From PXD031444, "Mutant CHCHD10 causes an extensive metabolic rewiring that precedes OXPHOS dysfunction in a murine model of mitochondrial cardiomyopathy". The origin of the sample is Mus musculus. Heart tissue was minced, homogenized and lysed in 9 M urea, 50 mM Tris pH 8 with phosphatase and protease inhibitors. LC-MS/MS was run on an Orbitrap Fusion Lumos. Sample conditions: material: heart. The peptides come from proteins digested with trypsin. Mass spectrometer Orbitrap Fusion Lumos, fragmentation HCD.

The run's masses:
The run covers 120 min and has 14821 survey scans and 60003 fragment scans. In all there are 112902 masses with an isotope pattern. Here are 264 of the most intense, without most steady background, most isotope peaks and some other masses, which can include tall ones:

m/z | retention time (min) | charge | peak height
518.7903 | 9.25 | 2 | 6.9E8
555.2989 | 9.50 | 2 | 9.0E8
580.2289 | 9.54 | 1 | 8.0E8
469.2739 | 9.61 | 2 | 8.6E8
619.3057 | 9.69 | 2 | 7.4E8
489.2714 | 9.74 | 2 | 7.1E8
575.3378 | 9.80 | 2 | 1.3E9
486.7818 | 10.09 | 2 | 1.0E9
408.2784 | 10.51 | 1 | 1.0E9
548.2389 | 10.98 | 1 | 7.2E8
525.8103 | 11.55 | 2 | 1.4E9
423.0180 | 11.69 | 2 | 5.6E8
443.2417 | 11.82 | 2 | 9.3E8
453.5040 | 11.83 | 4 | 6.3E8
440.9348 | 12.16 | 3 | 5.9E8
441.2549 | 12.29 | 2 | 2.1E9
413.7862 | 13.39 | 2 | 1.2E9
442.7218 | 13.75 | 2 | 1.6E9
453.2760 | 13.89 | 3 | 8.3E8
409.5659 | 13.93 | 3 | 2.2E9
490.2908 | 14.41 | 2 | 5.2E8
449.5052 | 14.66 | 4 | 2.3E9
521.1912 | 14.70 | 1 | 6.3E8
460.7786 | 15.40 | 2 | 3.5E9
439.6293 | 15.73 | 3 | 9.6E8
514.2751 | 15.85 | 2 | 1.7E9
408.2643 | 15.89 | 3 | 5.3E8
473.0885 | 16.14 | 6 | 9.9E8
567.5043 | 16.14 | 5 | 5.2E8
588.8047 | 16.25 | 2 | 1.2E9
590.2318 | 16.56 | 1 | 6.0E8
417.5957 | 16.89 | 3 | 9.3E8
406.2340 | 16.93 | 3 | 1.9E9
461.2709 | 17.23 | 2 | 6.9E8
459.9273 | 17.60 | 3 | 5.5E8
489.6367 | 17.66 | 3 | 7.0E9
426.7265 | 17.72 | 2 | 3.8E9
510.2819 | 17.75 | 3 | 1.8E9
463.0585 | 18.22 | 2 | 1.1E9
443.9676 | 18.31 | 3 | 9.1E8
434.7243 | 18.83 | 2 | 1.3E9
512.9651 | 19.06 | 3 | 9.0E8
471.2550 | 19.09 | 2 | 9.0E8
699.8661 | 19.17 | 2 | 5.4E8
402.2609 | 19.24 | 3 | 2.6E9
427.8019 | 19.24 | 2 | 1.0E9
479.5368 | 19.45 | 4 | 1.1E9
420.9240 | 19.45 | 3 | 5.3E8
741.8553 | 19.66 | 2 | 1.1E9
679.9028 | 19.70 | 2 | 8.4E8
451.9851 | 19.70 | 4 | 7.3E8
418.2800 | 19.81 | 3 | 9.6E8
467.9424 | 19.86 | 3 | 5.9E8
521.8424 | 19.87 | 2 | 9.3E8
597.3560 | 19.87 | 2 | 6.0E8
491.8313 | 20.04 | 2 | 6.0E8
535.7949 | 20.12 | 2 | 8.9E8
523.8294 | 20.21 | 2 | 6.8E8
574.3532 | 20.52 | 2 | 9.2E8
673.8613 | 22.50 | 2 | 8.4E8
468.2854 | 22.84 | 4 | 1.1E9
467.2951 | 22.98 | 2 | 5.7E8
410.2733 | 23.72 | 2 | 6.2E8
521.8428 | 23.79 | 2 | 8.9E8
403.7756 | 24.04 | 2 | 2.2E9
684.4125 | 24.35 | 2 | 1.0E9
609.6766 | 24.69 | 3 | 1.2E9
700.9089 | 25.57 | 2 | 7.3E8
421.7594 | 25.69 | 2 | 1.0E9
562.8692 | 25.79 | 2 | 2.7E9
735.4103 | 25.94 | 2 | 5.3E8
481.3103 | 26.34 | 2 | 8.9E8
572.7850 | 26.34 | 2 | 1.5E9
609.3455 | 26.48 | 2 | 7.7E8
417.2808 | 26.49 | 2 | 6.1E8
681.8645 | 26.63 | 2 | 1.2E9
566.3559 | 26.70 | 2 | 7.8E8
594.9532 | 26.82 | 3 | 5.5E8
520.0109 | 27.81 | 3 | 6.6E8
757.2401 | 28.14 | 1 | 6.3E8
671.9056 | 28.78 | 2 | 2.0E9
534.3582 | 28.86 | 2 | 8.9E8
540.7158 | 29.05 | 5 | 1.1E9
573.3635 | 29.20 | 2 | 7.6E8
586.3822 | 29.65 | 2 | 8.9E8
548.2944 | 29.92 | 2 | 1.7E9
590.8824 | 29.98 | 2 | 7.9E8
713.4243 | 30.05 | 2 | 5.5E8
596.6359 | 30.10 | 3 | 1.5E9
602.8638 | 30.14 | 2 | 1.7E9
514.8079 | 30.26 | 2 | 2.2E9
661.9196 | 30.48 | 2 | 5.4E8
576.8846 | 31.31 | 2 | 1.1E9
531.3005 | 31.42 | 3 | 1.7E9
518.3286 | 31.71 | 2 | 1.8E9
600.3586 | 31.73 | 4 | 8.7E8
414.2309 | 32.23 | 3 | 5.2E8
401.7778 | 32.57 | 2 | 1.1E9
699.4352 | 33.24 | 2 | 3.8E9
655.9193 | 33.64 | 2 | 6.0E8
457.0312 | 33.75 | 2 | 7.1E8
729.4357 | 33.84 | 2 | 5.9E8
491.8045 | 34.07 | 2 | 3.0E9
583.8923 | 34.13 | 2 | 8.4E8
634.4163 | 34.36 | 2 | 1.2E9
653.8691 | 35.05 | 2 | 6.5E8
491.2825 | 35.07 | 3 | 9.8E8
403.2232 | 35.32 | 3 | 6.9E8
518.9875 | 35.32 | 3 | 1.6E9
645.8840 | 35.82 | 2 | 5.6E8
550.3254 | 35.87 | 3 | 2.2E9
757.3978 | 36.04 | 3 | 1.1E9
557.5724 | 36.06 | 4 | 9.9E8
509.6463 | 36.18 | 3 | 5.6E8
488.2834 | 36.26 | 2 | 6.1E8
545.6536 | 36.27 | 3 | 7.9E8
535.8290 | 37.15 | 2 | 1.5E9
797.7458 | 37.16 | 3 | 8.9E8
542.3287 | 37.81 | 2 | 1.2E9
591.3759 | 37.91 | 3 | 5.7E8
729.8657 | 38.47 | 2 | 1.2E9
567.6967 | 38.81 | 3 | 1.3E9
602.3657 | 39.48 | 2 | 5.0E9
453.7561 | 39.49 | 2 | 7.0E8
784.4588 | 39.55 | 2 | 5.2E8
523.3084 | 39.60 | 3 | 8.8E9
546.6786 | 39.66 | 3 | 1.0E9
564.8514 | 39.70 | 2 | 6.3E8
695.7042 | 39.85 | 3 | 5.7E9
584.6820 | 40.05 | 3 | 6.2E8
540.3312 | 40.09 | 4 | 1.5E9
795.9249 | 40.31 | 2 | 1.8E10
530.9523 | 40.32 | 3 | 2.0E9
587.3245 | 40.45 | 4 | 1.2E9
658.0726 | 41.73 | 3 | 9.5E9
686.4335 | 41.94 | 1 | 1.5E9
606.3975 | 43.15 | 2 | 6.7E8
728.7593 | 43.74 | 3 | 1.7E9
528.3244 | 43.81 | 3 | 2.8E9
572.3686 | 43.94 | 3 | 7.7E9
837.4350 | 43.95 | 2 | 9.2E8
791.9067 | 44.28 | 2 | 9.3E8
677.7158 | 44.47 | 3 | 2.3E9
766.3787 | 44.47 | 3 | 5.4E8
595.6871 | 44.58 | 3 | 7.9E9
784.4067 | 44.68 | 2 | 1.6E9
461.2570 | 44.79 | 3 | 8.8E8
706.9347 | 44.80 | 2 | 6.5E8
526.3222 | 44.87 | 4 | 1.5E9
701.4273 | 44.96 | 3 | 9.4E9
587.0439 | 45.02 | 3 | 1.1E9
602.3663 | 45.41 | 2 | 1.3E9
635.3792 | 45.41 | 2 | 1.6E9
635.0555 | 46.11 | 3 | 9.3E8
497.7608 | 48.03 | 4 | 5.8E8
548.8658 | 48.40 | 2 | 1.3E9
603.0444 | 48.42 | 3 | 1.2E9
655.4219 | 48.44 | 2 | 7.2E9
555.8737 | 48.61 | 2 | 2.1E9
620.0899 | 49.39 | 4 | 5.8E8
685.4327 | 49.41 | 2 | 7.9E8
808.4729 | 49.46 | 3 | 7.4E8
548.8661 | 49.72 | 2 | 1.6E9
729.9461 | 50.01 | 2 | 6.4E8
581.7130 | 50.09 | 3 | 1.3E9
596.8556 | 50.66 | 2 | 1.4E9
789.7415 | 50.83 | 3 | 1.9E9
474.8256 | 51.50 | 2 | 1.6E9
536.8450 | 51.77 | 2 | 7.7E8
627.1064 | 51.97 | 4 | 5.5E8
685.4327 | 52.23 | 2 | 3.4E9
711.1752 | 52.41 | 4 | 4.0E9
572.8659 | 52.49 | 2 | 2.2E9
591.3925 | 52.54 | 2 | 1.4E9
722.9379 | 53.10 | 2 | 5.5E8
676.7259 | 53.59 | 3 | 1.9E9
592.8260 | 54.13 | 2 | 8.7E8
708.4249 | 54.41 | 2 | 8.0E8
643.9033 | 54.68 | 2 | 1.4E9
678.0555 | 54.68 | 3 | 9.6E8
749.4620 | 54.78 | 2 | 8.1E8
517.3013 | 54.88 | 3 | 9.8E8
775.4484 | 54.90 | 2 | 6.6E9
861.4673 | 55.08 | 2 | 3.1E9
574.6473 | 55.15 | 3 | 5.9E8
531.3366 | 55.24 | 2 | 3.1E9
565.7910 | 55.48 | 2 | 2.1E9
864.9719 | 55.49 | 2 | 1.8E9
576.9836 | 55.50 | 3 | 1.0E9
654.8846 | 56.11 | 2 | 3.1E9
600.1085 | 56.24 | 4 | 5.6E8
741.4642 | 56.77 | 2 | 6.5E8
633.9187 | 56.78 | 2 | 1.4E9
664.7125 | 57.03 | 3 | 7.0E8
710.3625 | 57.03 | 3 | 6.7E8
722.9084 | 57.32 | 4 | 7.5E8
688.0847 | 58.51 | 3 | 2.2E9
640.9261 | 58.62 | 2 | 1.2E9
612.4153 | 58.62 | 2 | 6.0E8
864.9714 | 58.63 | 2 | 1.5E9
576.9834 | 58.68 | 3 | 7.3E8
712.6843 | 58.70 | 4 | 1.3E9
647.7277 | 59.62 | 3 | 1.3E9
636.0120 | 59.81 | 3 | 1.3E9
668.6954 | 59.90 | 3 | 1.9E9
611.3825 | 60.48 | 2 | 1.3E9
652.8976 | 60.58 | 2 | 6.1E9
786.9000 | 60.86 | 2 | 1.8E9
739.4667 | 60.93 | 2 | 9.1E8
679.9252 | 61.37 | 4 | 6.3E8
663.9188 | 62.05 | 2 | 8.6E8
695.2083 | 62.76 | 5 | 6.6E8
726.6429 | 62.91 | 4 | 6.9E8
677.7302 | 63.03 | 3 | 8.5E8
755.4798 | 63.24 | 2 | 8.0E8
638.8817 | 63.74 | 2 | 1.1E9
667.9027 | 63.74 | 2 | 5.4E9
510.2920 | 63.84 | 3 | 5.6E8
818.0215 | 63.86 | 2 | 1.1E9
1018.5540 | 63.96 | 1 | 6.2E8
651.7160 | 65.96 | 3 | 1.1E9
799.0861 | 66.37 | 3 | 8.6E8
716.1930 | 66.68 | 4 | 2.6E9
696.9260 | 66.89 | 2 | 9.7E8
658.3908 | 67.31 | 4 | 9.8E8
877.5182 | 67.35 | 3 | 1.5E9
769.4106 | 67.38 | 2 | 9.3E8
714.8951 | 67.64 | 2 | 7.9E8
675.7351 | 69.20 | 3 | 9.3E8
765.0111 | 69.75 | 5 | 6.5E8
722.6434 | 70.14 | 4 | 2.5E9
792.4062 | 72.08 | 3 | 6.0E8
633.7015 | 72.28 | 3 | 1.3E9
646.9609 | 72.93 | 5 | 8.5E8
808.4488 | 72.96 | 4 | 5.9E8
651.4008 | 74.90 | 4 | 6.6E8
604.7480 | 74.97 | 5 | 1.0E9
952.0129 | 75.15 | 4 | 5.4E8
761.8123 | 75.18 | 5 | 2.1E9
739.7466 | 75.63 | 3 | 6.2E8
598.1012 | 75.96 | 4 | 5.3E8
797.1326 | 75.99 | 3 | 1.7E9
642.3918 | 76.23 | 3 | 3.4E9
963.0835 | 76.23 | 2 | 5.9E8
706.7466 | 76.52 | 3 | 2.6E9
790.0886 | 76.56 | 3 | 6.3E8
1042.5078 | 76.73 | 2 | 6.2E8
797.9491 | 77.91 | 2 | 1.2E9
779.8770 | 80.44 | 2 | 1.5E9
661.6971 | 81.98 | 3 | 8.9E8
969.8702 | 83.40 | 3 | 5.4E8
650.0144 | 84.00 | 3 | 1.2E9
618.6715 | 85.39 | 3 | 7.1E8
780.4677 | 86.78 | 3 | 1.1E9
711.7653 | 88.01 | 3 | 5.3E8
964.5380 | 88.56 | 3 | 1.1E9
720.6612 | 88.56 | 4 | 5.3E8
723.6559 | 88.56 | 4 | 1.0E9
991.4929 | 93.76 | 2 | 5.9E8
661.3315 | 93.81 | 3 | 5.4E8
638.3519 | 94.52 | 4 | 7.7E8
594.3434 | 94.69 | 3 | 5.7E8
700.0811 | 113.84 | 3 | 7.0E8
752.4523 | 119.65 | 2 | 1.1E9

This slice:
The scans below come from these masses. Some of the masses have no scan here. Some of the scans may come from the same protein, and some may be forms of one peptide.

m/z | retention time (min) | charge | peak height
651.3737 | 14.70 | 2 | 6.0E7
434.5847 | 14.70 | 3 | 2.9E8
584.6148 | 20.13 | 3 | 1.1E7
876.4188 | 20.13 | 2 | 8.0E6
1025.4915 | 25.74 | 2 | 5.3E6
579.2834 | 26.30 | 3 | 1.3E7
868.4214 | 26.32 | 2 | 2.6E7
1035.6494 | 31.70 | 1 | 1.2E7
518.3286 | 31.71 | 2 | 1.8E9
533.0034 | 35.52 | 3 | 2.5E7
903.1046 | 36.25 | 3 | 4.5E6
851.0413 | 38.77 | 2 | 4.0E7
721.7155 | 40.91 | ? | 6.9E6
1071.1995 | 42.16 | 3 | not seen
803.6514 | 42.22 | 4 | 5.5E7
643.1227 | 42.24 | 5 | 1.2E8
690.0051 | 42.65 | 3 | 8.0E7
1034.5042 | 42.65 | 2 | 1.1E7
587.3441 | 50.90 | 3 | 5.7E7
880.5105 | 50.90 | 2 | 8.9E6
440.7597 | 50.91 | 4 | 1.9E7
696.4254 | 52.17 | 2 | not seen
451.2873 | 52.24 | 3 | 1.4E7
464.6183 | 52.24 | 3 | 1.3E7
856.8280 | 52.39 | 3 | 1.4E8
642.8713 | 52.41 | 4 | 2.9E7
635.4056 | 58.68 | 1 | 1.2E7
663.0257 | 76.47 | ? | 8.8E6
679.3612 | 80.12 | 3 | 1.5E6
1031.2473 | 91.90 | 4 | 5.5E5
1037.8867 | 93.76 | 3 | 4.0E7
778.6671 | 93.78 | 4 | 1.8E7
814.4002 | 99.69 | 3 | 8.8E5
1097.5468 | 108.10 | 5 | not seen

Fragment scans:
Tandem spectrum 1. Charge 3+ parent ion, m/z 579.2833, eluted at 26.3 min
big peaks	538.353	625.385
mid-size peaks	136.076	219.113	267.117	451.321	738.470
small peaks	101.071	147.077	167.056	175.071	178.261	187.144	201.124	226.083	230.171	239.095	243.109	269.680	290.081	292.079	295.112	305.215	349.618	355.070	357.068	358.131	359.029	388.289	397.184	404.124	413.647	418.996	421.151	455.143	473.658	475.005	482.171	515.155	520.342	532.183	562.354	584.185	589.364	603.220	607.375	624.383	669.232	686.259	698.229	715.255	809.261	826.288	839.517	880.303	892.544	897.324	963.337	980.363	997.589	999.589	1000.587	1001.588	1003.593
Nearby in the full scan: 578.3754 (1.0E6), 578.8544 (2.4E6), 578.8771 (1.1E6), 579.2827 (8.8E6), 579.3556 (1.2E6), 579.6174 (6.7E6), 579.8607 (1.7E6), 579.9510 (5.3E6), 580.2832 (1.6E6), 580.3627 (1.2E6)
Potential peptides:
1) YMC[Carbamidomethyl]ENQATISSK[TMTpro] (99%)
Identified fragments: 101.071 = immonium Q | 136.076 = immonium Y | 147.077 = int SS-28 | 175.071 = int SS | 201.124 = int IS | 243.109 = int NQ | 267.117 = a2 | 269.680 = y2(2+) | 290.081 = int C[Carbamidomethyl]E | 292.079 = int MC[Carbamidomethyl] | 295.112 = b2 | 305.215 = whole tag | 404.124 = int C[Carbamidomethyl]EN | 451.321 = y1 | 455.143 = b3 | 520.342 = y2-18 | 532.183 = int C[Carbamidomethyl]ENQ | 538.353 = y2 | 584.185 = b4 | 607.375 = y3-18 | 625.385 = y3 | 698.229 = b5 | 738.470 = y4 | 809.261 = b6-17 | 826.288 = b6 | 839.517 = y5 | 880.303 = b7-17 | 892.544 = y6-18 | 897.324 = b7 | 980.363 = b8-18

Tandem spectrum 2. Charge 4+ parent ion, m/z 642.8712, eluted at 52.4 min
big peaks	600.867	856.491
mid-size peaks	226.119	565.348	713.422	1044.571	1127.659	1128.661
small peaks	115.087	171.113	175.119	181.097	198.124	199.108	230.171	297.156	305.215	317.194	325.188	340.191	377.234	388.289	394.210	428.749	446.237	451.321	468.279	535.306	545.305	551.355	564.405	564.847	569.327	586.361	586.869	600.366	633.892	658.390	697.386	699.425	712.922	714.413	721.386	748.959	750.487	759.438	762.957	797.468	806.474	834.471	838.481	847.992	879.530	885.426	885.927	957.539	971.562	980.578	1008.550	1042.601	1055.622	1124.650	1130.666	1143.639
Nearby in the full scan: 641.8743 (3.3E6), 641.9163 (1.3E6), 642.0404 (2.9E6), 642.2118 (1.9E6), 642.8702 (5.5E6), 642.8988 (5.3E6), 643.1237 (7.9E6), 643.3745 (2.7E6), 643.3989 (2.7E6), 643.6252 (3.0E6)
Potential peptides:
1) [TMTpro]-YTQK[TMTpro]APQVSTPTLVEAAR (99%)
Identified fragments: 171.113 = int TP-28 | 175.119 = y1 | 181.097 = int TP-18 | 198.124 = int PQ-28 | 199.108 = int TP | 226.119 = int PQ | 297.156 = int APQ | 305.215 = whole tag | 317.194 = y3 | 325.188 = int PQV | 428.749 = y8(2+) | 446.237 = y4 | 468.279 = b1 | 545.305 = y5 | 565.348 = b4(2+) | 569.327 = b2 | 600.867 = b5(2+) | 658.390 = y6 | 697.386 = b3 | 713.422 = b7(2+) | 759.438 = y7 | 762.957 = b8(2+) | 797.468 = b9-18(2+) | 806.474 = b9(2+) | 838.481 = y8-18 | 847.992 = b10-18(2+) | 856.491 = y8 | 957.539 = y9 | 1044.571 = y10 | 1143.639 = y11

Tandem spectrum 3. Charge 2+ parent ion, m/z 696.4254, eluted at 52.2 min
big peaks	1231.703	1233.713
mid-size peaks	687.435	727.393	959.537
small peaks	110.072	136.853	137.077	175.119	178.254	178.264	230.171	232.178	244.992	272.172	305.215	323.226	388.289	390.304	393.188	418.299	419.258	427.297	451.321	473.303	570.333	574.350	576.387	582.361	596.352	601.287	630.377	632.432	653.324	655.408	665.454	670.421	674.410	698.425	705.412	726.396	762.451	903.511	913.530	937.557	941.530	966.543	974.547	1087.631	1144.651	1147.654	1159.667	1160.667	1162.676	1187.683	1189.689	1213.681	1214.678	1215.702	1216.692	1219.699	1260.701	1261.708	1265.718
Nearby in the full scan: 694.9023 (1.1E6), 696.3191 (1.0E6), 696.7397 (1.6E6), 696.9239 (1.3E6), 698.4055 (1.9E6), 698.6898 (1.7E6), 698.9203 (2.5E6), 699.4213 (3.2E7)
Potential peptides:
1) [TMTpro]-LATDLTK[TMTpro] and a sodium ion in place of a proton (+21.982 Da), position not fixed by the fragments (40%)
Identified fragments: 305.215 = whole tag | 390.304 = a1 | 418.299 = b1 | 451.321 = y1 | 665.454 = y3 | 727.393 = b4 | 903.511 = y5 | 913.530 = a6 | 941.530 = b6 | 974.547 = y6

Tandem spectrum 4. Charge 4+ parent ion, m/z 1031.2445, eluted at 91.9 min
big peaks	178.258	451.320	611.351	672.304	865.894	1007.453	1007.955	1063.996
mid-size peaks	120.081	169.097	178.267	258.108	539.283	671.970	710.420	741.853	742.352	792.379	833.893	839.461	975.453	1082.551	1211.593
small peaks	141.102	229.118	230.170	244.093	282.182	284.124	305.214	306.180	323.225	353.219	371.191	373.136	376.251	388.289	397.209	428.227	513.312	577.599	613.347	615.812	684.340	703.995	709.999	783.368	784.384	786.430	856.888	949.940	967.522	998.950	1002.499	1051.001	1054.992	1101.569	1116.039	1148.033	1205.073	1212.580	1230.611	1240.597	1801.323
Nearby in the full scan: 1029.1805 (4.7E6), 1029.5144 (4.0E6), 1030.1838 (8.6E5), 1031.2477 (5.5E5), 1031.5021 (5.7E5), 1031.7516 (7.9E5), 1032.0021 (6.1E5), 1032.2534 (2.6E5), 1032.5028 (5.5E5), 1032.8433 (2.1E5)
Potential peptides:
1) [TMTpro]-AHC[Carbamidomethyl]LSEVEHDTM[Oxidation]PADLPAIAADFVEDQEVC[Carbamidomethyl]K[TMTpro] (90%)
Identified fragments: 120.081 = immonium F | 141.102 = int PA-28 | 169.097 = int PA | 229.118 = int EV | 244.093 = int DQ | 258.108 = int QE | 282.182 = int LPA | 284.124 = int PAD | 305.214 = whole tag | 306.180 = y2(2+) | 353.219 = int PAIA | 371.191 = int IAAD | 373.136 = int EDQ | 376.251 = b1 | 397.209 = int PADL | 428.227 = b5-18(2+) | 451.320 = y1 | 513.312 = b2 | 539.283 = int PAIAAD | 577.599 = b12(3+) | 611.351 = y2 | 615.812 = b8(2+) | 671.970 = b15(3+) | 672.304 = b15(3+) M+1 | 684.340 = b9(2+) | 710.420 = y3 | 741.853 = b10(2+) | 742.352 = b10(2+) M+1 | 783.368 = b11-18(2+) | 786.430 = b4 | 792.379 = b11(2+) | 839.461 = y4 | 856.888 = b12-18(2+) | 865.894 = b12(2+) | 949.940 = b14(2+) | 967.522 = y5 | 1002.499 = b6 | 1007.453 = b15(2+) | 1007.955 = b15(2+) M+1 | 1054.992 = b16-18(2+) | 1063.996 = b16(2+) | 1082.551 = y6 | 1101.569 = b7 | 1148.033 = b18(2+) | 1211.593 = y7 | 1230.611 = b8

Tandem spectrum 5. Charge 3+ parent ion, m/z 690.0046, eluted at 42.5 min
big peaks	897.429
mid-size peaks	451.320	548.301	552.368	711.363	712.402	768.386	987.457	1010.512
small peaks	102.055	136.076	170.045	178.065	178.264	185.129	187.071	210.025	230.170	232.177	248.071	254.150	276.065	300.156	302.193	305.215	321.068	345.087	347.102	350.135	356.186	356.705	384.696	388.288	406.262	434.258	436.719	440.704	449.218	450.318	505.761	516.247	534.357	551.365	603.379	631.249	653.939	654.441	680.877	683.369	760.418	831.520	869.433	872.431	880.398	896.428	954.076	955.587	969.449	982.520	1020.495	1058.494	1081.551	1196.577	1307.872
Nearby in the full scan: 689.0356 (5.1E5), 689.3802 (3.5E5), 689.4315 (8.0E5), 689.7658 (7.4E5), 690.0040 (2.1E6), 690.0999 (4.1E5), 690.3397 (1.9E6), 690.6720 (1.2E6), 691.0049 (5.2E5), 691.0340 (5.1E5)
Potential peptides:
1) [TMTpro]-ENYGELADC[Carbamidomethyl]C[Carbamidomethyl]TK[TMTpro] (99%)
Identified fragments: 102.055 = immonium E | 136.076 = immonium Y | 185.129 = int LA | 187.071 = int GE | 248.071 = int DC[Carbamidomethyl]-28 | 276.065 = int DC[Carbamidomethyl] | 300.156 = int GEL | 305.215 = whole tag | 321.068 = int C[Carbamidomethyl]C[Carbamidomethyl] | 347.102 = int ADC[Carbamidomethyl] | 350.135 = int YGE | 356.705 = y3(2+) | 406.262 = a1 | 434.258 = b1 | 436.719 = y4(2+) | 451.320 = y1 | 534.357 = y2-18 | 548.301 = b2 | 552.368 = y2 | 683.369 = a3 | 711.363 = b3 | 712.402 = y3 | 768.386 = b4 | 869.433 = a5 | 872.431 = y4 | 880.398 = b5-17 | 897.429 = b5 | 969.449 = y5-18 | 982.520 = a6 | 987.457 = y5 | 1010.512 = b6 | 1058.494 = y6 | 1081.551 = b7 | 1196.577 = b8

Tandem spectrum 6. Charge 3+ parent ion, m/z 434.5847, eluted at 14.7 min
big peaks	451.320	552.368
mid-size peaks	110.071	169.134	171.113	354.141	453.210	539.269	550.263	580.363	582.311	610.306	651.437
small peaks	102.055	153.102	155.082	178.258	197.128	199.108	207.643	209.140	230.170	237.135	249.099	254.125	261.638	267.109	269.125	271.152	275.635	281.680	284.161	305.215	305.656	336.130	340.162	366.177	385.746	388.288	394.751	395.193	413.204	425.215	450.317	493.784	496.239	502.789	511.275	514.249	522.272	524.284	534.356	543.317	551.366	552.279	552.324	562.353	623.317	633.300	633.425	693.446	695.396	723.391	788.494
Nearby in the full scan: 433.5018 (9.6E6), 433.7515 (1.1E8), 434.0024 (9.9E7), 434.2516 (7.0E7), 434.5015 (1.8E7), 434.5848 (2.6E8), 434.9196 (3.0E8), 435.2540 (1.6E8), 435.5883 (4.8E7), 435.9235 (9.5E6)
Potential peptides:
1) TPVSEHVTK[TMTpro] (99%)
Identified fragments: 102.055 = immonium E | 110.071 = immonium H | 169.134 = int PV-28 | 171.113 = a2 | 197.128 = int PV | 199.108 = b2 | 209.140 = int HV-28 | 237.135 = int HV | 249.099 = int EH-18 | 267.109 = int EH | 284.161 = int PVS | 305.215 = whole tag | 336.130 = int SEH-18 | 354.141 = int SEH | 366.177 = int EHV | 385.746 = y4-18(2+) | 394.751 = y4(2+) | 413.204 = int PVSE | 451.320 = y1 | 453.210 = int VSEH | 493.784 = y6-18(2+) | 496.239 = b5-18 | 502.789 = y6(2+) | 514.249 = b5 | 534.356 = y2-18 | 543.317 = y7-18(2+) | 550.263 = int PVSEH | 552.324 = y7(2+) | 552.368 = y2 | 633.300 = b6-18 | 633.425 = y3-18 | 651.437 = y3 | 788.494 = y4

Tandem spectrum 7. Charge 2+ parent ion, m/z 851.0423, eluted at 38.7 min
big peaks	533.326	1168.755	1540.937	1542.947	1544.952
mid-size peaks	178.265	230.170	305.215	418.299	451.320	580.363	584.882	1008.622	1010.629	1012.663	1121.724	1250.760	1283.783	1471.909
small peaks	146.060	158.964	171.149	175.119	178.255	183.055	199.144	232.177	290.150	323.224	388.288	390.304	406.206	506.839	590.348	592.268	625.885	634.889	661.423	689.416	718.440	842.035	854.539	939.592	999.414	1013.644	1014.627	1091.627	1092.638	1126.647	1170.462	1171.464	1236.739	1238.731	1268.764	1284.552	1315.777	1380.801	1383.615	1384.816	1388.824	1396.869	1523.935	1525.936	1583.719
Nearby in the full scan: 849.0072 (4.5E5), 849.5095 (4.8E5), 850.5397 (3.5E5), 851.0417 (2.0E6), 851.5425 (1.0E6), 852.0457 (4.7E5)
Potential peptides:
1) [TMTpro]-LDGVK[TMTpro]EK[TMTpro] (98%)
Identified fragments: 305.215 = whole tag | 390.304 = a1 | 418.299 = b1 | 451.320 = y1 | 533.326 = b2 | 580.363 = y2 | 584.882 = y5(2+) | 590.348 = b3 | 625.885 = b6(2+) | 661.423 = a4 | 689.416 = b4 | 718.440 = int GVK[TMTpro]E | 842.035 = precursor-18(2+) | 1012.663 = y3 | 1121.724 = b5 | 1168.755 = y5 | 1250.760 = b6 | 1283.783 = y6

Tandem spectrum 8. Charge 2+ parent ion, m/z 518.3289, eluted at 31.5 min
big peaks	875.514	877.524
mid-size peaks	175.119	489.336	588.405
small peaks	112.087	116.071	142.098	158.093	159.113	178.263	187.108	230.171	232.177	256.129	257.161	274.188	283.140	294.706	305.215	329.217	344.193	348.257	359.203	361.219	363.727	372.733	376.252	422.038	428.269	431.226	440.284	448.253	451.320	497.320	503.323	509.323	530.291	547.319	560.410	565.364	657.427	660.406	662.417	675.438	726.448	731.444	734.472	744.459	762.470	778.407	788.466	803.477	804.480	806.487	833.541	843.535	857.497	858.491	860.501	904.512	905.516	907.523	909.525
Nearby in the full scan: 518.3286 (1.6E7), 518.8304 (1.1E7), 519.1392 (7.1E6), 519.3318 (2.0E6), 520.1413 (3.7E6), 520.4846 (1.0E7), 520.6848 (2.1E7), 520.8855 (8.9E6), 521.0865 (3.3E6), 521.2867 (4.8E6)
Potential peptides:
1) [TMTpro]-ALVSSVR (99%)
Identified fragments: 112.087 = immonium R-17 | 158.093 = y1-17 | 175.119 = y1 | 257.161 = y2-17 | 274.188 = y2 | 305.215 = whole tag | 344.193 = y3-17 | 348.257 = a1 | 361.219 = y3 | 376.252 = b1 | 431.226 = y4-17 | 448.253 = y4 | 489.336 = b2 | 509.323 = precursor-18(2+) | 530.291 = y5-17 | 547.319 = y5 | 560.410 = a3 | 588.405 = b3 | 657.427 = b4-18 | 660.406 = y6 | 675.438 = b4 | 734.472 = a5 | 744.459 = b5-18 | 762.470 = b5

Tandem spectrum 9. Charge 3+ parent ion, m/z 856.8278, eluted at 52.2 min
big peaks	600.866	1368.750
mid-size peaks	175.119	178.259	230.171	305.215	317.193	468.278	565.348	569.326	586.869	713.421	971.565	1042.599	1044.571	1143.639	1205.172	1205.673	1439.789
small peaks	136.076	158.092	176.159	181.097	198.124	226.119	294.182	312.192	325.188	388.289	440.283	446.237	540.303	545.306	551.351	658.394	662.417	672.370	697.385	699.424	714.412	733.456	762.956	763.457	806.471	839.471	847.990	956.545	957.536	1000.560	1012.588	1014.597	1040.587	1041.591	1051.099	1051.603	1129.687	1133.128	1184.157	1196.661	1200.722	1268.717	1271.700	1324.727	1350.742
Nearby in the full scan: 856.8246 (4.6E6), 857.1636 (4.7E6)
The same neutral mass as scan 2, at another charge and at about the same time. Recurring here: that scan's y1, y3, y4, y5, y6, y9, y10 and y11.
Potential peptides:
1) [TMTpro]-YTQK[TMTpro]APQVSTPTLVEAAR (99%)
Identified fragments: 136.076 = immonium Y | 158.092 = y1-17 | 175.119 = y1 | 198.124 = int PQ-28 | 226.119 = int PQ | 294.182 = int PTL-18 | 305.215 = whole tag | 312.192 = int PTL | 317.193 = y3 | 325.188 = int PQV | 440.283 = a1 | 446.237 = y4 | 468.278 = b1 | 540.303 = int PTLVE | 545.306 = y5 | 565.348 = b4(2+) | 569.326 = b2 | 600.866 = b5(2+) | 658.394 = y6 | 662.417 = int TQK[TMTpro] | 697.385 = b3 | 713.421 = b7(2+) | 733.456 = int TQK[TMTpro]A | 762.956 = b8(2+) | 763.457 = b8(2+) M+1 | 806.471 = b9(2+) | 839.471 = y8-17 | 847.990 = b10-18(2+) | 957.536 = y9 | 1012.588 = b13(2+) | 1044.571 = y10 | 1051.099 = y17(2+) | 1051.603 = y17(2+) M+1 | 1129.687 = b4 | 1143.639 = y11 | 1200.722 = b5 | 1271.700 = y12 | 1350.742 = y13-18 | 1368.750 = y13 | 1439.789 = y14

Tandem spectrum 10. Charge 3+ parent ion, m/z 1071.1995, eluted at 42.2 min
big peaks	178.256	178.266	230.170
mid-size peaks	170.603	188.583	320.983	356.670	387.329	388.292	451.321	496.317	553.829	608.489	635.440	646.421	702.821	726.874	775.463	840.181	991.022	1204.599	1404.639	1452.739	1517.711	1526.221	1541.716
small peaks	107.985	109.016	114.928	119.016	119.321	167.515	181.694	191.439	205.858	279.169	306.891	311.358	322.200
Potential peptides:
1) VNK[TMTpro]EC[Carbamidomethyl]C[Carbamidomethyl]HGDLLEC[Carbamidomethyl]ADDRAELAK[TMTpro] (90%)
Identified fragments: 451.321 = y1 | 496.317 = y6(2+) | 553.829 = y7(2+) | 635.440 = y3 | 646.421 = b3 | 702.821 = b9(2+) | 726.874 = y10(2+) | 775.463 = b4 | 1404.639 = b9 | 1452.739 = y10 | 1517.711 = b10

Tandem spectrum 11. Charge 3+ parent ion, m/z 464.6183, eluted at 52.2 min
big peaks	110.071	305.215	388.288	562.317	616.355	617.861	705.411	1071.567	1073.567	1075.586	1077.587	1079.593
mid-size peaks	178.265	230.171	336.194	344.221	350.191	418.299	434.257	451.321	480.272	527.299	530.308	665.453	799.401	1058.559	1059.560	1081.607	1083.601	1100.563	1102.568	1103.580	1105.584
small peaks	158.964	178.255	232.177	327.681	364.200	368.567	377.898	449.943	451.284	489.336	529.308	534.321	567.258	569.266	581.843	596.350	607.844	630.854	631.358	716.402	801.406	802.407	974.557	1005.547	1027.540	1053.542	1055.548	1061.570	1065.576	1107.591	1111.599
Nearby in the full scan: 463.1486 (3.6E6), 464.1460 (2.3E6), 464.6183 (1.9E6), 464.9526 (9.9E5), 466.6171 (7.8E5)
Potential peptides:
1) [TMTpro]-LATDLTK[TMTpro] with a sodium ion in place of a proton (+21.982 Da) (unlocalised) (30%)
Identified fragments: 305.215 = whole tag | 418.299 = b1 | 451.321 = y1 | 489.336 = b2 | 665.453 = y3 | 974.557 = y6

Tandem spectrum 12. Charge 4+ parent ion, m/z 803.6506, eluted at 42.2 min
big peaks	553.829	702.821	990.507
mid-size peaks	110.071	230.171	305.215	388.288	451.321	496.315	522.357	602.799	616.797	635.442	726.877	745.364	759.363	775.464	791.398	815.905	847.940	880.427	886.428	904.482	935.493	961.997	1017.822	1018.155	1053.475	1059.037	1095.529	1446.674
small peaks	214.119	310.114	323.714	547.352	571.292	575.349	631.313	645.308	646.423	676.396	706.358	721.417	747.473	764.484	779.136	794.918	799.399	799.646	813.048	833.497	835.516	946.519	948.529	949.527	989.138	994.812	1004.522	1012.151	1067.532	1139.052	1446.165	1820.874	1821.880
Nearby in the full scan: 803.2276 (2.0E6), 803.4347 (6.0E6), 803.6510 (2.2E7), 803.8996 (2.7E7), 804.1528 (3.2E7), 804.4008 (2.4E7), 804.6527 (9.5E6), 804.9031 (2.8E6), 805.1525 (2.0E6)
The same neutral mass as scan 10, in a different charge state and at about the same time. Shared peaks include scan 10's b3, b4, b9(2+), y1, y3, y6(2+), y7(2+) and y10(2+).
Potential peptides:
1) VNK[TMTpro]EC[Carbamidomethyl]C[Carbamidomethyl]HGDLLEC[Carbamidomethyl]ADDRAELAK[TMTpro] (99%)
Identified fragments: 110.071 = immonium H | 214.119 = b2 | 305.215 = whole tag | 310.114 = int HGD | 323.714 = b3(2+) | 451.321 = y1 | 496.315 = y6(2+) | 522.357 = y2 | 547.352 = int NK[TMTpro] | 553.829 = y7(2+) | 616.797 = b7(2+) | 635.442 = y3 | 645.308 = b8(2+) | 646.423 = b3 | 676.396 = int NK[TMTpro]E | 702.821 = b9(2+) | 706.358 = y16(3+) | 726.877 = y10(2+) | 747.473 = a4 | 759.363 = b10(2+) | 764.484 = y4 | 775.464 = b4 | 791.398 = y11(2+) | 799.399 = precursor-17(4+) | 799.646 = precursor-17(4+) M+1 | 813.048 = y18(3+) | 815.905 = b11(2+) | 835.516 = y5 | 847.940 = y12(2+) | 880.427 = b12(2+) | 904.482 = y13(2+) | 935.493 = b5 | 961.997 = y14(2+) | 990.507 = y15(2+) | 1053.475 = b15(2+) | 1059.037 = y16(2+) | 1067.532 = a6 | 1095.529 = b6 | 1139.052 = y17(2+)

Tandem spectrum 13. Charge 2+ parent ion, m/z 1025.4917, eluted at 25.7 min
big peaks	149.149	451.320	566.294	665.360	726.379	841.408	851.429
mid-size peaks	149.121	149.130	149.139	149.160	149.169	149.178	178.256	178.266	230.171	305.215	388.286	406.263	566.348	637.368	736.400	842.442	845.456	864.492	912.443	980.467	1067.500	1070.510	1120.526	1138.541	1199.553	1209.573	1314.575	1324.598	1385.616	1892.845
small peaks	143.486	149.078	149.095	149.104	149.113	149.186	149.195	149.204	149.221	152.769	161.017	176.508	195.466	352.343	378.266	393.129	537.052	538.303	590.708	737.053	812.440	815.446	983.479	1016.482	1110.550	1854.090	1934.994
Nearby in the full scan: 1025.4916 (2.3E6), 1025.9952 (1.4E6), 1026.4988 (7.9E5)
Potential peptides:
1) [TMTpro]-TC[Carbamidomethyl]VADESAAN[Deamidated]C[Carbamidomethyl]DK[TMTpro] (99%)
Identified fragments: 305.215 = whole tag | 378.266 = a1 | 406.263 = b1 | 451.320 = y1 | 538.303 = a2 | 566.294 = b2 | 566.348 = y2 | 637.368 = a3 | 665.360 = b3 | 726.379 = y3 | 736.400 = b4 | 841.408 = y4 | 851.429 = b5 | 912.443 = y5 | 980.467 = b6 | 983.479 = y6 | 1016.482 = precursor-18(2+) | 1067.500 = b7 | 1070.510 = y7 | 1110.550 = a8 | 1120.526 = b8-18 | 1138.541 = b8 | 1199.553 = y8 | 1209.573 = b9 | 1314.575 = y9 | 1324.598 = b10 | 1385.616 = y10

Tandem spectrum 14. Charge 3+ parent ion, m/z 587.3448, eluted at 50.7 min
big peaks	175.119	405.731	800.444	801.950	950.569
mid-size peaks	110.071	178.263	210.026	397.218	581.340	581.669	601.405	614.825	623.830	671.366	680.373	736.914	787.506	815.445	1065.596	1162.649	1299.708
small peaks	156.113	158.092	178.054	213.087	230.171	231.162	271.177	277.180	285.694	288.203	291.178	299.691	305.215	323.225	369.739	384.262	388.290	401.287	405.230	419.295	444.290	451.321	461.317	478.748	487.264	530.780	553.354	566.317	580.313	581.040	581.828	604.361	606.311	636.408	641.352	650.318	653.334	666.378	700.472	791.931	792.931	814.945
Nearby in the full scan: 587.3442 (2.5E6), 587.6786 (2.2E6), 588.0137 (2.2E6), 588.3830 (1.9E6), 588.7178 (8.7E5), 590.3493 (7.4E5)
Potential peptides:
1) [TMTpro]-RHPDYSVSLLLR (99%)
Identified fragments: 110.071 = immonium H | 158.092 = y1-17 | 175.119 = y1 | 213.087 = int PD | 231.162 = b1(2+) | 271.177 = y2-17 | 288.203 = y2 | 291.178 = b2-17(2+) | 299.691 = b2(2+) | 305.215 = whole tag | 384.262 = y3-17 | 397.218 = b4-17(2+) | 401.287 = y3 | 405.731 = b4(2+) | 461.317 = b1 | 478.748 = b5-17(2+) | 487.264 = b5(2+) | 530.780 = b6(2+) | 580.313 = b7(2+) | 581.340 = precursor-18(3+) | 581.669 = precursor-17(3+) | 581.828 = y10(2+) | 601.405 = y5 | 614.825 = b8-18(2+) | 623.830 = b8(2+) | 641.352 = y11-18(2+) | 671.366 = b9-18(2+) | 680.373 = b9(2+) | 700.472 = y6 | 736.914 = b10(2+) | 787.506 = y7 | 950.569 = y8 | 1065.596 = y9 | 1162.649 = y10 | 1299.708 = y11

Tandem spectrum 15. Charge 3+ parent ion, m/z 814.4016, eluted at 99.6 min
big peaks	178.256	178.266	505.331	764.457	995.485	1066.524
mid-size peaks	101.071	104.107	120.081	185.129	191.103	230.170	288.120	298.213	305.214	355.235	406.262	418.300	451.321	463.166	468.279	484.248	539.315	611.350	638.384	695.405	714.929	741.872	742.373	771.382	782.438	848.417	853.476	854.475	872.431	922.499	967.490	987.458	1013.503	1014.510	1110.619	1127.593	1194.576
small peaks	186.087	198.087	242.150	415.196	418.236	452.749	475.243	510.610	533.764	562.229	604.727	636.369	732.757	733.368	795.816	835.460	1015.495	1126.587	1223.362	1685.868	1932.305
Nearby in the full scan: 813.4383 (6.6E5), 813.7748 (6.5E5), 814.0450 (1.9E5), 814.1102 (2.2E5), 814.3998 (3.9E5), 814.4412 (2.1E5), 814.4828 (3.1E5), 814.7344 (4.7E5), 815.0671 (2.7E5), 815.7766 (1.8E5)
Potential peptides:
1) [TMTpro]-TVMDD[Dehydrated]FAQFLDTC[Carbamidomethyl]C[Carbamidomethyl]K[TMTpro] (45%)
2) [TMTpro]-TVMD[Dehydrated]DFAQFLDTC[Carbamidomethyl]C[Carbamidomethyl]K[TMTpro] (45%)
Too few site-determining ions to place the modification firmly.
Identified fragments (top candidate): 101.071 = immonium Q | 120.081 = immonium F | 305.214 = whole tag | 406.262 = b1 | 451.321 = y1 | 505.331 = b2 | 611.350 = y2 | 636.369 = b3 | 771.382 = y3 | 848.417 = b5 | 872.431 = y4 | 967.490 = a6 | 987.458 = y5 | 995.485 = b6 | 1066.524 = b7 | 1194.576 = b8

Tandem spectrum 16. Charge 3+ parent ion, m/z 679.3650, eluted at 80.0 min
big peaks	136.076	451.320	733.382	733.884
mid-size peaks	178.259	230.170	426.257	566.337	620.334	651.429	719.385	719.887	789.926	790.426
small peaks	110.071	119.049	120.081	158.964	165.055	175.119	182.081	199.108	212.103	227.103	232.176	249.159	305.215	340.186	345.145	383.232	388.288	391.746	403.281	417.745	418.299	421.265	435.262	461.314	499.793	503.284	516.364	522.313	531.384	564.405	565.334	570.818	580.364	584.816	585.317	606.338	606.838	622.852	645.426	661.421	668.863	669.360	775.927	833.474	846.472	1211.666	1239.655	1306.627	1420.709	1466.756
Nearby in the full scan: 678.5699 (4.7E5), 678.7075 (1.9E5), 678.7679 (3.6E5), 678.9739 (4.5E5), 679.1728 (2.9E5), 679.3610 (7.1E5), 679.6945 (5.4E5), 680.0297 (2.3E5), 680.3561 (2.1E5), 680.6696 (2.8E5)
Potential peptides:
1) [TMTpro]-RHPYFYAPELLYY (90%)
Identified fragments: 110.071 = immonium H | 120.081 = immonium F | 136.076 = immonium Y | 182.081 = y1 | 305.215 = whole tag | 340.186 = int PEL | 345.145 = y2 | 461.314 = b1 | 503.284 = b5(2+) | 580.364 = b2-18 | 584.816 = b6(2+) | 585.317 = b6(2+) M+1 | 620.334 = b7(2+) | 668.863 = b8(2+) | 669.360 = b8(2+) M+1 | 733.382 = b9(2+) | 733.884 = b9(2+) M+1 | 789.926 = b10(2+) | 790.426 = b10(2+) M+1 | 846.472 = b11(2+) | 1211.666 = a7 | 1239.655 = b7

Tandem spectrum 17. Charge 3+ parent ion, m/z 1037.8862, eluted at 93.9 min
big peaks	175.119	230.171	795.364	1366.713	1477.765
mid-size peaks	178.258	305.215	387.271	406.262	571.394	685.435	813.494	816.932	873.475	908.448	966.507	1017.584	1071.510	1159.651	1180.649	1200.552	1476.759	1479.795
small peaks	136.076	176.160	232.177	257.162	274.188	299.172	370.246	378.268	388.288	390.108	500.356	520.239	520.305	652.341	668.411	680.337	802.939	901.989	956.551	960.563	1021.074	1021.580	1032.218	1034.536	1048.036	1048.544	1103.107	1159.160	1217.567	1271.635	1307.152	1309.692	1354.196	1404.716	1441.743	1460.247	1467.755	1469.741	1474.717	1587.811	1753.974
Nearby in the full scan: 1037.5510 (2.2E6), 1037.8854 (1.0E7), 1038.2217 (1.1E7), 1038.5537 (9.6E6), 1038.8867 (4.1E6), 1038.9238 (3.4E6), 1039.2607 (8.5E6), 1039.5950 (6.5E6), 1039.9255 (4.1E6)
Potential peptides:
1) [TMTpro]-TNC[Carbamidomethyl]DLYEK[TMTpro]LGEYGFQNAILVR (99%)
Identified fragments: 136.076 = immonium Y | 175.119 = y1 | 257.162 = y2-17 | 274.188 = y2 | 299.172 = int NAI | 305.215 = whole tag | 370.246 = y3-17 | 378.268 = a1 | 387.271 = y3 | 390.108 = int NC[Carbamidomethyl]D | 406.262 = b1 | 500.356 = y4 | 520.305 = b2 | 571.394 = y5 | 652.341 = a3 | 668.411 = y6-17 | 680.337 = b3 | 685.435 = y6 | 795.364 = b4 | 813.494 = y7 | 816.932 = b8(2+) | 873.475 = b9(2+) | 901.989 = b10(2+) | 908.448 = b5 | 956.551 = y14(2+) | 960.563 = y8 | 966.507 = b11(2+) | 1017.584 = y9 | 1021.074 = y15(2+) | 1021.580 = y15(2+) M+1 | 1032.218 = precursor-17(3+) | 1048.036 = b12(2+) | 1048.544 = b12(2+) M+1 | 1071.510 = b6 | 1180.649 = y10 | 1200.552 = b7 | 1309.692 = y11 | 1354.196 = b18-18(2+) | 1366.713 = y12 | 1479.795 = y13

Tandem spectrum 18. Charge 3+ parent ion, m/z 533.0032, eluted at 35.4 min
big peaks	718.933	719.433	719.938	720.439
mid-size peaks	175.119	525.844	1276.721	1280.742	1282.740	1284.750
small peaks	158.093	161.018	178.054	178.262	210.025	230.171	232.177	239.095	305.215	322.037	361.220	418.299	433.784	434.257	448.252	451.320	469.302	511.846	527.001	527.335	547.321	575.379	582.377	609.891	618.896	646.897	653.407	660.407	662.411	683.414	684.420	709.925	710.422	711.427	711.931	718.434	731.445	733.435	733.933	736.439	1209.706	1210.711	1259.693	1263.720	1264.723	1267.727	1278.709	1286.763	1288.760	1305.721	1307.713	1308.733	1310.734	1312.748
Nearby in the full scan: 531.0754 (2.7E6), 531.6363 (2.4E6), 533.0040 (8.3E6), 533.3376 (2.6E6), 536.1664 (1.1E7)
Relative to scan 8, this peptide measures about 561.34 Da heavier. The peaks in common include that scan's y1, y3, y4, y5 and y6.
Potential peptides:
1) [TMTpro]-EK[TMTpro]ALVSSVR (99%)
Identified fragments: 158.093 = y1-17 | 175.119 = y1 | 305.215 = whole tag | 361.220 = y3 | 433.784 = b2(2+) | 434.257 = b1 | 448.252 = y4 | 469.302 = b3(2+) | 525.844 = b4(2+) | 527.001 = precursor-18(3+) | 527.335 = precursor-18(3+) M+1 | 547.321 = y5 | 575.379 = b5(2+) | 582.377 = y8(2+) | 609.891 = b6-18(2+) | 618.896 = b6(2+) | 653.407 = b7-18(2+) | 660.407 = y6 | 662.411 = b7(2+) | 731.445 = y7

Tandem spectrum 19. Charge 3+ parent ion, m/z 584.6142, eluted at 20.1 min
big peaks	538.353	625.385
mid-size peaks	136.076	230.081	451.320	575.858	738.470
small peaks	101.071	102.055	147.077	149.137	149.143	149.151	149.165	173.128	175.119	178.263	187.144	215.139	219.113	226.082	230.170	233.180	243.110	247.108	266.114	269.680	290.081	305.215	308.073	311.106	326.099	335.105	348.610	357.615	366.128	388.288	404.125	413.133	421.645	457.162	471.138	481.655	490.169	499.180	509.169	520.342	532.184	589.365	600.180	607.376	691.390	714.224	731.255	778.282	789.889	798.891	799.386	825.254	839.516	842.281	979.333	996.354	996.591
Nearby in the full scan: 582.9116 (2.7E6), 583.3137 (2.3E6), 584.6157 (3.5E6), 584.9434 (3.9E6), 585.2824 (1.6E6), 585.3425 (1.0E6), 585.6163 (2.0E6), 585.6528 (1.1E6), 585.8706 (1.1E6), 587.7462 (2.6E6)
Compared with scan 1, the neutral mass is about 15.99 Da heavier. Recurring here: that scan's y1, y2, y2(2+), y3, y4 and y5. Moved by the same mass: that scan's b2 to 311.106, b3 to 471.138, b4 to 600.180, b5 to 714.224, b6 to 842.281.
Potential peptides:
1) YM[Oxidation]C[Carbamidomethyl]ENQATISSK[TMTpro] (99%)
Identified fragments: 101.071 = immonium Q | 102.055 = immonium E | 136.076 = immonium Y | 187.144 = int TI-28 | 215.139 = int TI | 243.110 = int NQ | 247.108 = b2-64 | 269.680 = y2(2+) | 290.081 = int C[Carbamidomethyl]E | 305.215 = whole tag | 308.073 = int M[Oxidation]C[Carbamidomethyl] | 311.106 = b2 | 404.125 = int C[Carbamidomethyl]EN | 451.320 = y1 | 471.138 = b3 | 520.342 = y2-18 | 532.184 = int C[Carbamidomethyl]ENQ | 538.353 = y2 | 600.180 = b4 | 607.376 = y3-18 | 625.385 = y3 | 714.224 = b5 | 738.470 = y4 | 778.282 = b6-64 | 825.254 = b6-17 | 839.516 = y5 | 842.281 = b6 | 996.354 = b8-18

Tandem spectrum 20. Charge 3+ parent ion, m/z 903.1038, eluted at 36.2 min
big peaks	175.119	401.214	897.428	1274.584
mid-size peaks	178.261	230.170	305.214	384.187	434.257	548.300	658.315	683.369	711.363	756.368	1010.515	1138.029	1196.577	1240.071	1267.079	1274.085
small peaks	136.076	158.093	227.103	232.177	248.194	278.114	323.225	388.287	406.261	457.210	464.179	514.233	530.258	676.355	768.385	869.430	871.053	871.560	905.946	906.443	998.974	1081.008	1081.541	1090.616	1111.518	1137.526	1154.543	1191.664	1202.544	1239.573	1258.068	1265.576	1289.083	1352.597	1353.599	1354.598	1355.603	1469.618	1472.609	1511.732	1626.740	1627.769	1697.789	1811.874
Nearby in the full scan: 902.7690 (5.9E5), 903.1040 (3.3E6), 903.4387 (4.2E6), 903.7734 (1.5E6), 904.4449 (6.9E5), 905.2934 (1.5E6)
Relative to scan 5, the neutral mass is about 639.30 Da heavier. The peaks in common include scan 5's b1, b2, b3, b4, b5, b6, b7 and b8. Moved by the same mass, divided by the ion's charge: that scan's y1 to 1090.616 (y6 here), y2 to 1191.664 (y7 here), y3(2+) to 676.355 (y8(2+) here), y4 to 1511.732 (y9 here), y4(2+) to 756.368 (y9(2+) here).
Potential peptides:
1) [TMTpro]-ENYGELADC[Carbamidomethyl]C[Carbamidomethyl]TK[TMTpro]QEPER (99%)
Identified fragments: 136.076 = immonium Y | 158.093 = y1-17 | 175.119 = y1 | 227.103 = int EP | 278.114 = int NY | 305.214 = whole tag | 384.187 = y3-17 | 401.214 = y3 | 406.261 = a1 | 434.257 = b1 | 464.179 = int NYGE | 530.258 = y4 | 548.300 = b2 | 658.315 = y5 | 676.355 = y8(2+) | 683.369 = a3 | 711.363 = b3 | 756.368 = y9(2+) | 768.385 = b4 | 869.430 = a5 | 897.428 = b5 | 905.946 = y12(2+) | 906.443 = y12(2+) M+1 | 998.974 = y14(2+) | 1010.515 = b6 | 1081.008 = b13-17(2+) | 1081.541 = b7 | 1090.616 = y6 | 1137.526 = y16(2+) | 1138.029 = y16(2+) M+1 | 1191.664 = y7 | 1196.577 = b8 | 1511.732 = y9 | 1626.740 = y10 | 1697.789 = y11

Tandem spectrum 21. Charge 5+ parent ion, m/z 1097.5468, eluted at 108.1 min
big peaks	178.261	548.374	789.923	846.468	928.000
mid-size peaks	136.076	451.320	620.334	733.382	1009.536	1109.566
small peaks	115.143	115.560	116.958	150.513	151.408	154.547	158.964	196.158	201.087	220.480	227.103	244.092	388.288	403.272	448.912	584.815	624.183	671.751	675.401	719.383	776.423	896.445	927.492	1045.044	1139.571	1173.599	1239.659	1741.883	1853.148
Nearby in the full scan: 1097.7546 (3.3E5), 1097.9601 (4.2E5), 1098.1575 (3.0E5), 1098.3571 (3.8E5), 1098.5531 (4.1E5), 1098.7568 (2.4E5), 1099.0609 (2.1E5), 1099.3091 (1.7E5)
Relative to scan 16, the neutral mass is about 3447.62 Da heavier. Shared peaks include that scan's b6(2+), b7, b7(2+), b9(2+), b10(2+) and b11(2+).
Potential peptides:
1) [TMTpro]-RHPYFYAPELLYYAEQYNEILTQC[Carbamidomethyl]C[Carbamidomethyl]AEADK[TMTpro]ESC[Carbamidomethyl]LTPK[TMTpro] (90%)
Identified fragments: 136.076 = immonium Y | 201.087 = int AE | 227.103 = int PE | 244.092 = int NE | 451.320 = y1 | 548.374 = y2 | 584.815 = b6(2+) | 620.334 = b7(2+) | 733.382 = b9(2+) | 789.923 = b10(2+) | 846.468 = b11(2+) | 928.000 = b12(2+) | 1009.536 = b13(2+) | 1045.044 = b14(2+) | 1109.566 = b15(2+) | 1173.599 = b16(2+) | 1239.659 = b7

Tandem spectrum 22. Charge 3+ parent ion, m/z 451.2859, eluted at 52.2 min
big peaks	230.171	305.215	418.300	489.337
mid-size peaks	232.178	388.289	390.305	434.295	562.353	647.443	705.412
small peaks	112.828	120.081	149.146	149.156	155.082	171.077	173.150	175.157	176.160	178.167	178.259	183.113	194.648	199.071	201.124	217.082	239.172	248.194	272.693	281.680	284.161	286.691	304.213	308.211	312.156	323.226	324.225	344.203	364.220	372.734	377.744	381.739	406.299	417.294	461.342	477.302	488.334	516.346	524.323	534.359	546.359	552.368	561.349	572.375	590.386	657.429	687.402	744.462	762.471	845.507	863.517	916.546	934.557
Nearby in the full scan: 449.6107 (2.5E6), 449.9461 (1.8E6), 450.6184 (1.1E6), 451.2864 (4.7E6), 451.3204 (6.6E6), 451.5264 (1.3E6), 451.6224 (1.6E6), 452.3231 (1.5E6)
Potential peptides:
1) [TMTpro]-LATDLT[Dehydrated]K[TMTpro] (90%)
Identified fragments: 199.071 = int TD-18 | 217.082 = int TD | 305.215 = whole tag | 312.156 = int DLT[Dehydrated] | 324.225 = y3(2+) | 372.734 = y4-18(2+) | 381.739 = y4(2+) | 390.305 = a1 | 418.300 = b1 | 434.295 = y1-17 | 461.342 = a2 | 489.337 = b2 | 516.346 = y2-18 | 534.359 = y2 | 572.375 = b3-18 | 590.386 = b3 | 647.443 = y3 | 687.402 = b4-18 | 705.412 = b4 | 744.462 = y4-18 | 762.471 = y4 | 845.507 = y5-18 | 863.517 = y5 | 916.546 = y6-18 | 934.557 = y6

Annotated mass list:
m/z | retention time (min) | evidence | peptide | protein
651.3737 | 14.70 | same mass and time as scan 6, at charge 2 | TPVSEHVTK[TMTpro] | Alb
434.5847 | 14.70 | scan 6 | TPVSEHVTK[TMTpro] | Alb
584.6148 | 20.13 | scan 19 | YM[Oxidation]C[Carbamidomethyl]ENQATISSK[TMTpro] | Alb
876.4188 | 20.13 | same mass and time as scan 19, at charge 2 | YM[Oxidation]C[Carbamidomethyl]ENQATISSK[TMTpro] | Alb
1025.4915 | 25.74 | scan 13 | [TMTpro]-TC[Carbamidomethyl]VADESAAN[Deamidated]C[Carbamidomethyl]DK[TMTpro] | Alb
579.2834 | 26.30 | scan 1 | YMC[Carbamidomethyl]ENQATISSK[TMTpro] | Alb
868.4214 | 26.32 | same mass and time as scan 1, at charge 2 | YMC[Carbamidomethyl]ENQATISSK[TMTpro] | Alb
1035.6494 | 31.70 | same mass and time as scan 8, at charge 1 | [TMTpro]-ALVSSVR | Alb
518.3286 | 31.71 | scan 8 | [TMTpro]-ALVSSVR | Alb
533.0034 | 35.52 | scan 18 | [TMTpro]-EK[TMTpro]ALVSSVR | Alb
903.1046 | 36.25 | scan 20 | [TMTpro]-ENYGELADC[Carbamidomethyl]C[Carbamidomethyl]TK[TMTpro]QEPER | Alb
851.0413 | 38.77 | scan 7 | [TMTpro]-LDGVK[TMTpro]EK[TMTpro] | Alb
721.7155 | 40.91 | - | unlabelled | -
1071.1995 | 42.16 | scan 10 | VNK[TMTpro]EC[Carbamidomethyl]C[Carbamidomethyl]HGDLLEC[Carbamidomethyl]ADDRAELAK[TMTpro] | Alb
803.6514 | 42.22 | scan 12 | VNK[TMTpro]EC[Carbamidomethyl]C[Carbamidomethyl]HGDLLEC[Carbamidomethyl]ADDRAELAK[TMTpro] | Alb
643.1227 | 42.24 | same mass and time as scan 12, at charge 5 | VNK[TMTpro]EC[Carbamidomethyl]C[Carbamidomethyl]HGDLLEC[Carbamidomethyl]ADDRAELAK[TMTpro] | Alb
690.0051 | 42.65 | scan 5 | [TMTpro]-ENYGELADC[Carbamidomethyl]C[Carbamidomethyl]TK[TMTpro] | Alb
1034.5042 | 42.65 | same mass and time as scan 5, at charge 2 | [TMTpro]-ENYGELADC[Carbamidomethyl]C[Carbamidomethyl]TK[TMTpro] | Alb
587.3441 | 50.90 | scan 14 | [TMTpro]-RHPDYSVSLLLR | Alb
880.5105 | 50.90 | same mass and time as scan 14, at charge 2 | [TMTpro]-RHPDYSVSLLLR | Alb
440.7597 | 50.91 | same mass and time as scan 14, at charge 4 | [TMTpro]-RHPDYSVSLLLR | Alb
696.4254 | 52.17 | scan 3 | [TMTpro]-LATDLTK[TMTpro] with a sodium ion in place of a proton (+21.982 Da) (unlocalised) (only a guess) | Alb, if the peptide is right
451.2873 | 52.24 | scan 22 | [TMTpro]-LATDLT[Dehydrated]K[TMTpro] | Alb
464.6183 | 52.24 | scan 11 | [TMTpro]-LATDLTK[TMTpro], carrying a sodium ion in place of a proton (+21.982 Da) at an undetermined site (only a guess) | Alb, if the peptide is right
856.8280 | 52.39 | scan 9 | [TMTpro]-YTQK[TMTpro]APQVSTPTLVEAAR | Alb
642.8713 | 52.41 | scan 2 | [TMTpro]-YTQK[TMTpro]APQVSTPTLVEAAR | Alb
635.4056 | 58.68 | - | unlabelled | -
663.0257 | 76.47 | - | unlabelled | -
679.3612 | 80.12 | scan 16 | [TMTpro]-RHPYFYAPELLYY | Alb
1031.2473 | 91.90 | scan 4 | [TMTpro]-AHC[Carbamidomethyl]LSEVEHDTM[Oxidation]PADLPAIAADFVEDQEVC[Carbamidomethyl]K[TMTpro] | Alb
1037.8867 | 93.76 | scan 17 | [TMTpro]-TNC[Carbamidomethyl]DLYEK[TMTpro]LGEYGFQNAILVR | Alb
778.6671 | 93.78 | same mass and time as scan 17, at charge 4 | [TMTpro]-TNC[Carbamidomethyl]DLYEK[TMTpro]LGEYGFQNAILVR | Alb
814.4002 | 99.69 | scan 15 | [TMTpro]-TVMDD[Dehydrated]FAQFLDTC[Carbamidomethyl]C[Carbamidomethyl]K[TMTpro] (site uncertain) | Alb
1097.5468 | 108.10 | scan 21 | [TMTpro]-RHPYFYAPELLYYAEQYNEILTQC[Carbamidomethyl]C[Carbamidomethyl]AEADK[TMTpro]ESC[Carbamidomethyl]LTPK[TMTpro] | Alb

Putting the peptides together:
- Scans 1, 2, 4, 5, 6, 7, 8, 9, 10, 12, 13, 14, 15, 16, 17, 18, 19, 20, 21 and 22: 17 peptides of Albumin (Alb, P07724). These scans cover residues 76-88, 106-122, 169-219, 258-298, 311-341, 361-372, 414-452, 491-499 and 570-584 of its 608 residues. Scans 3 and 11 may belong here too.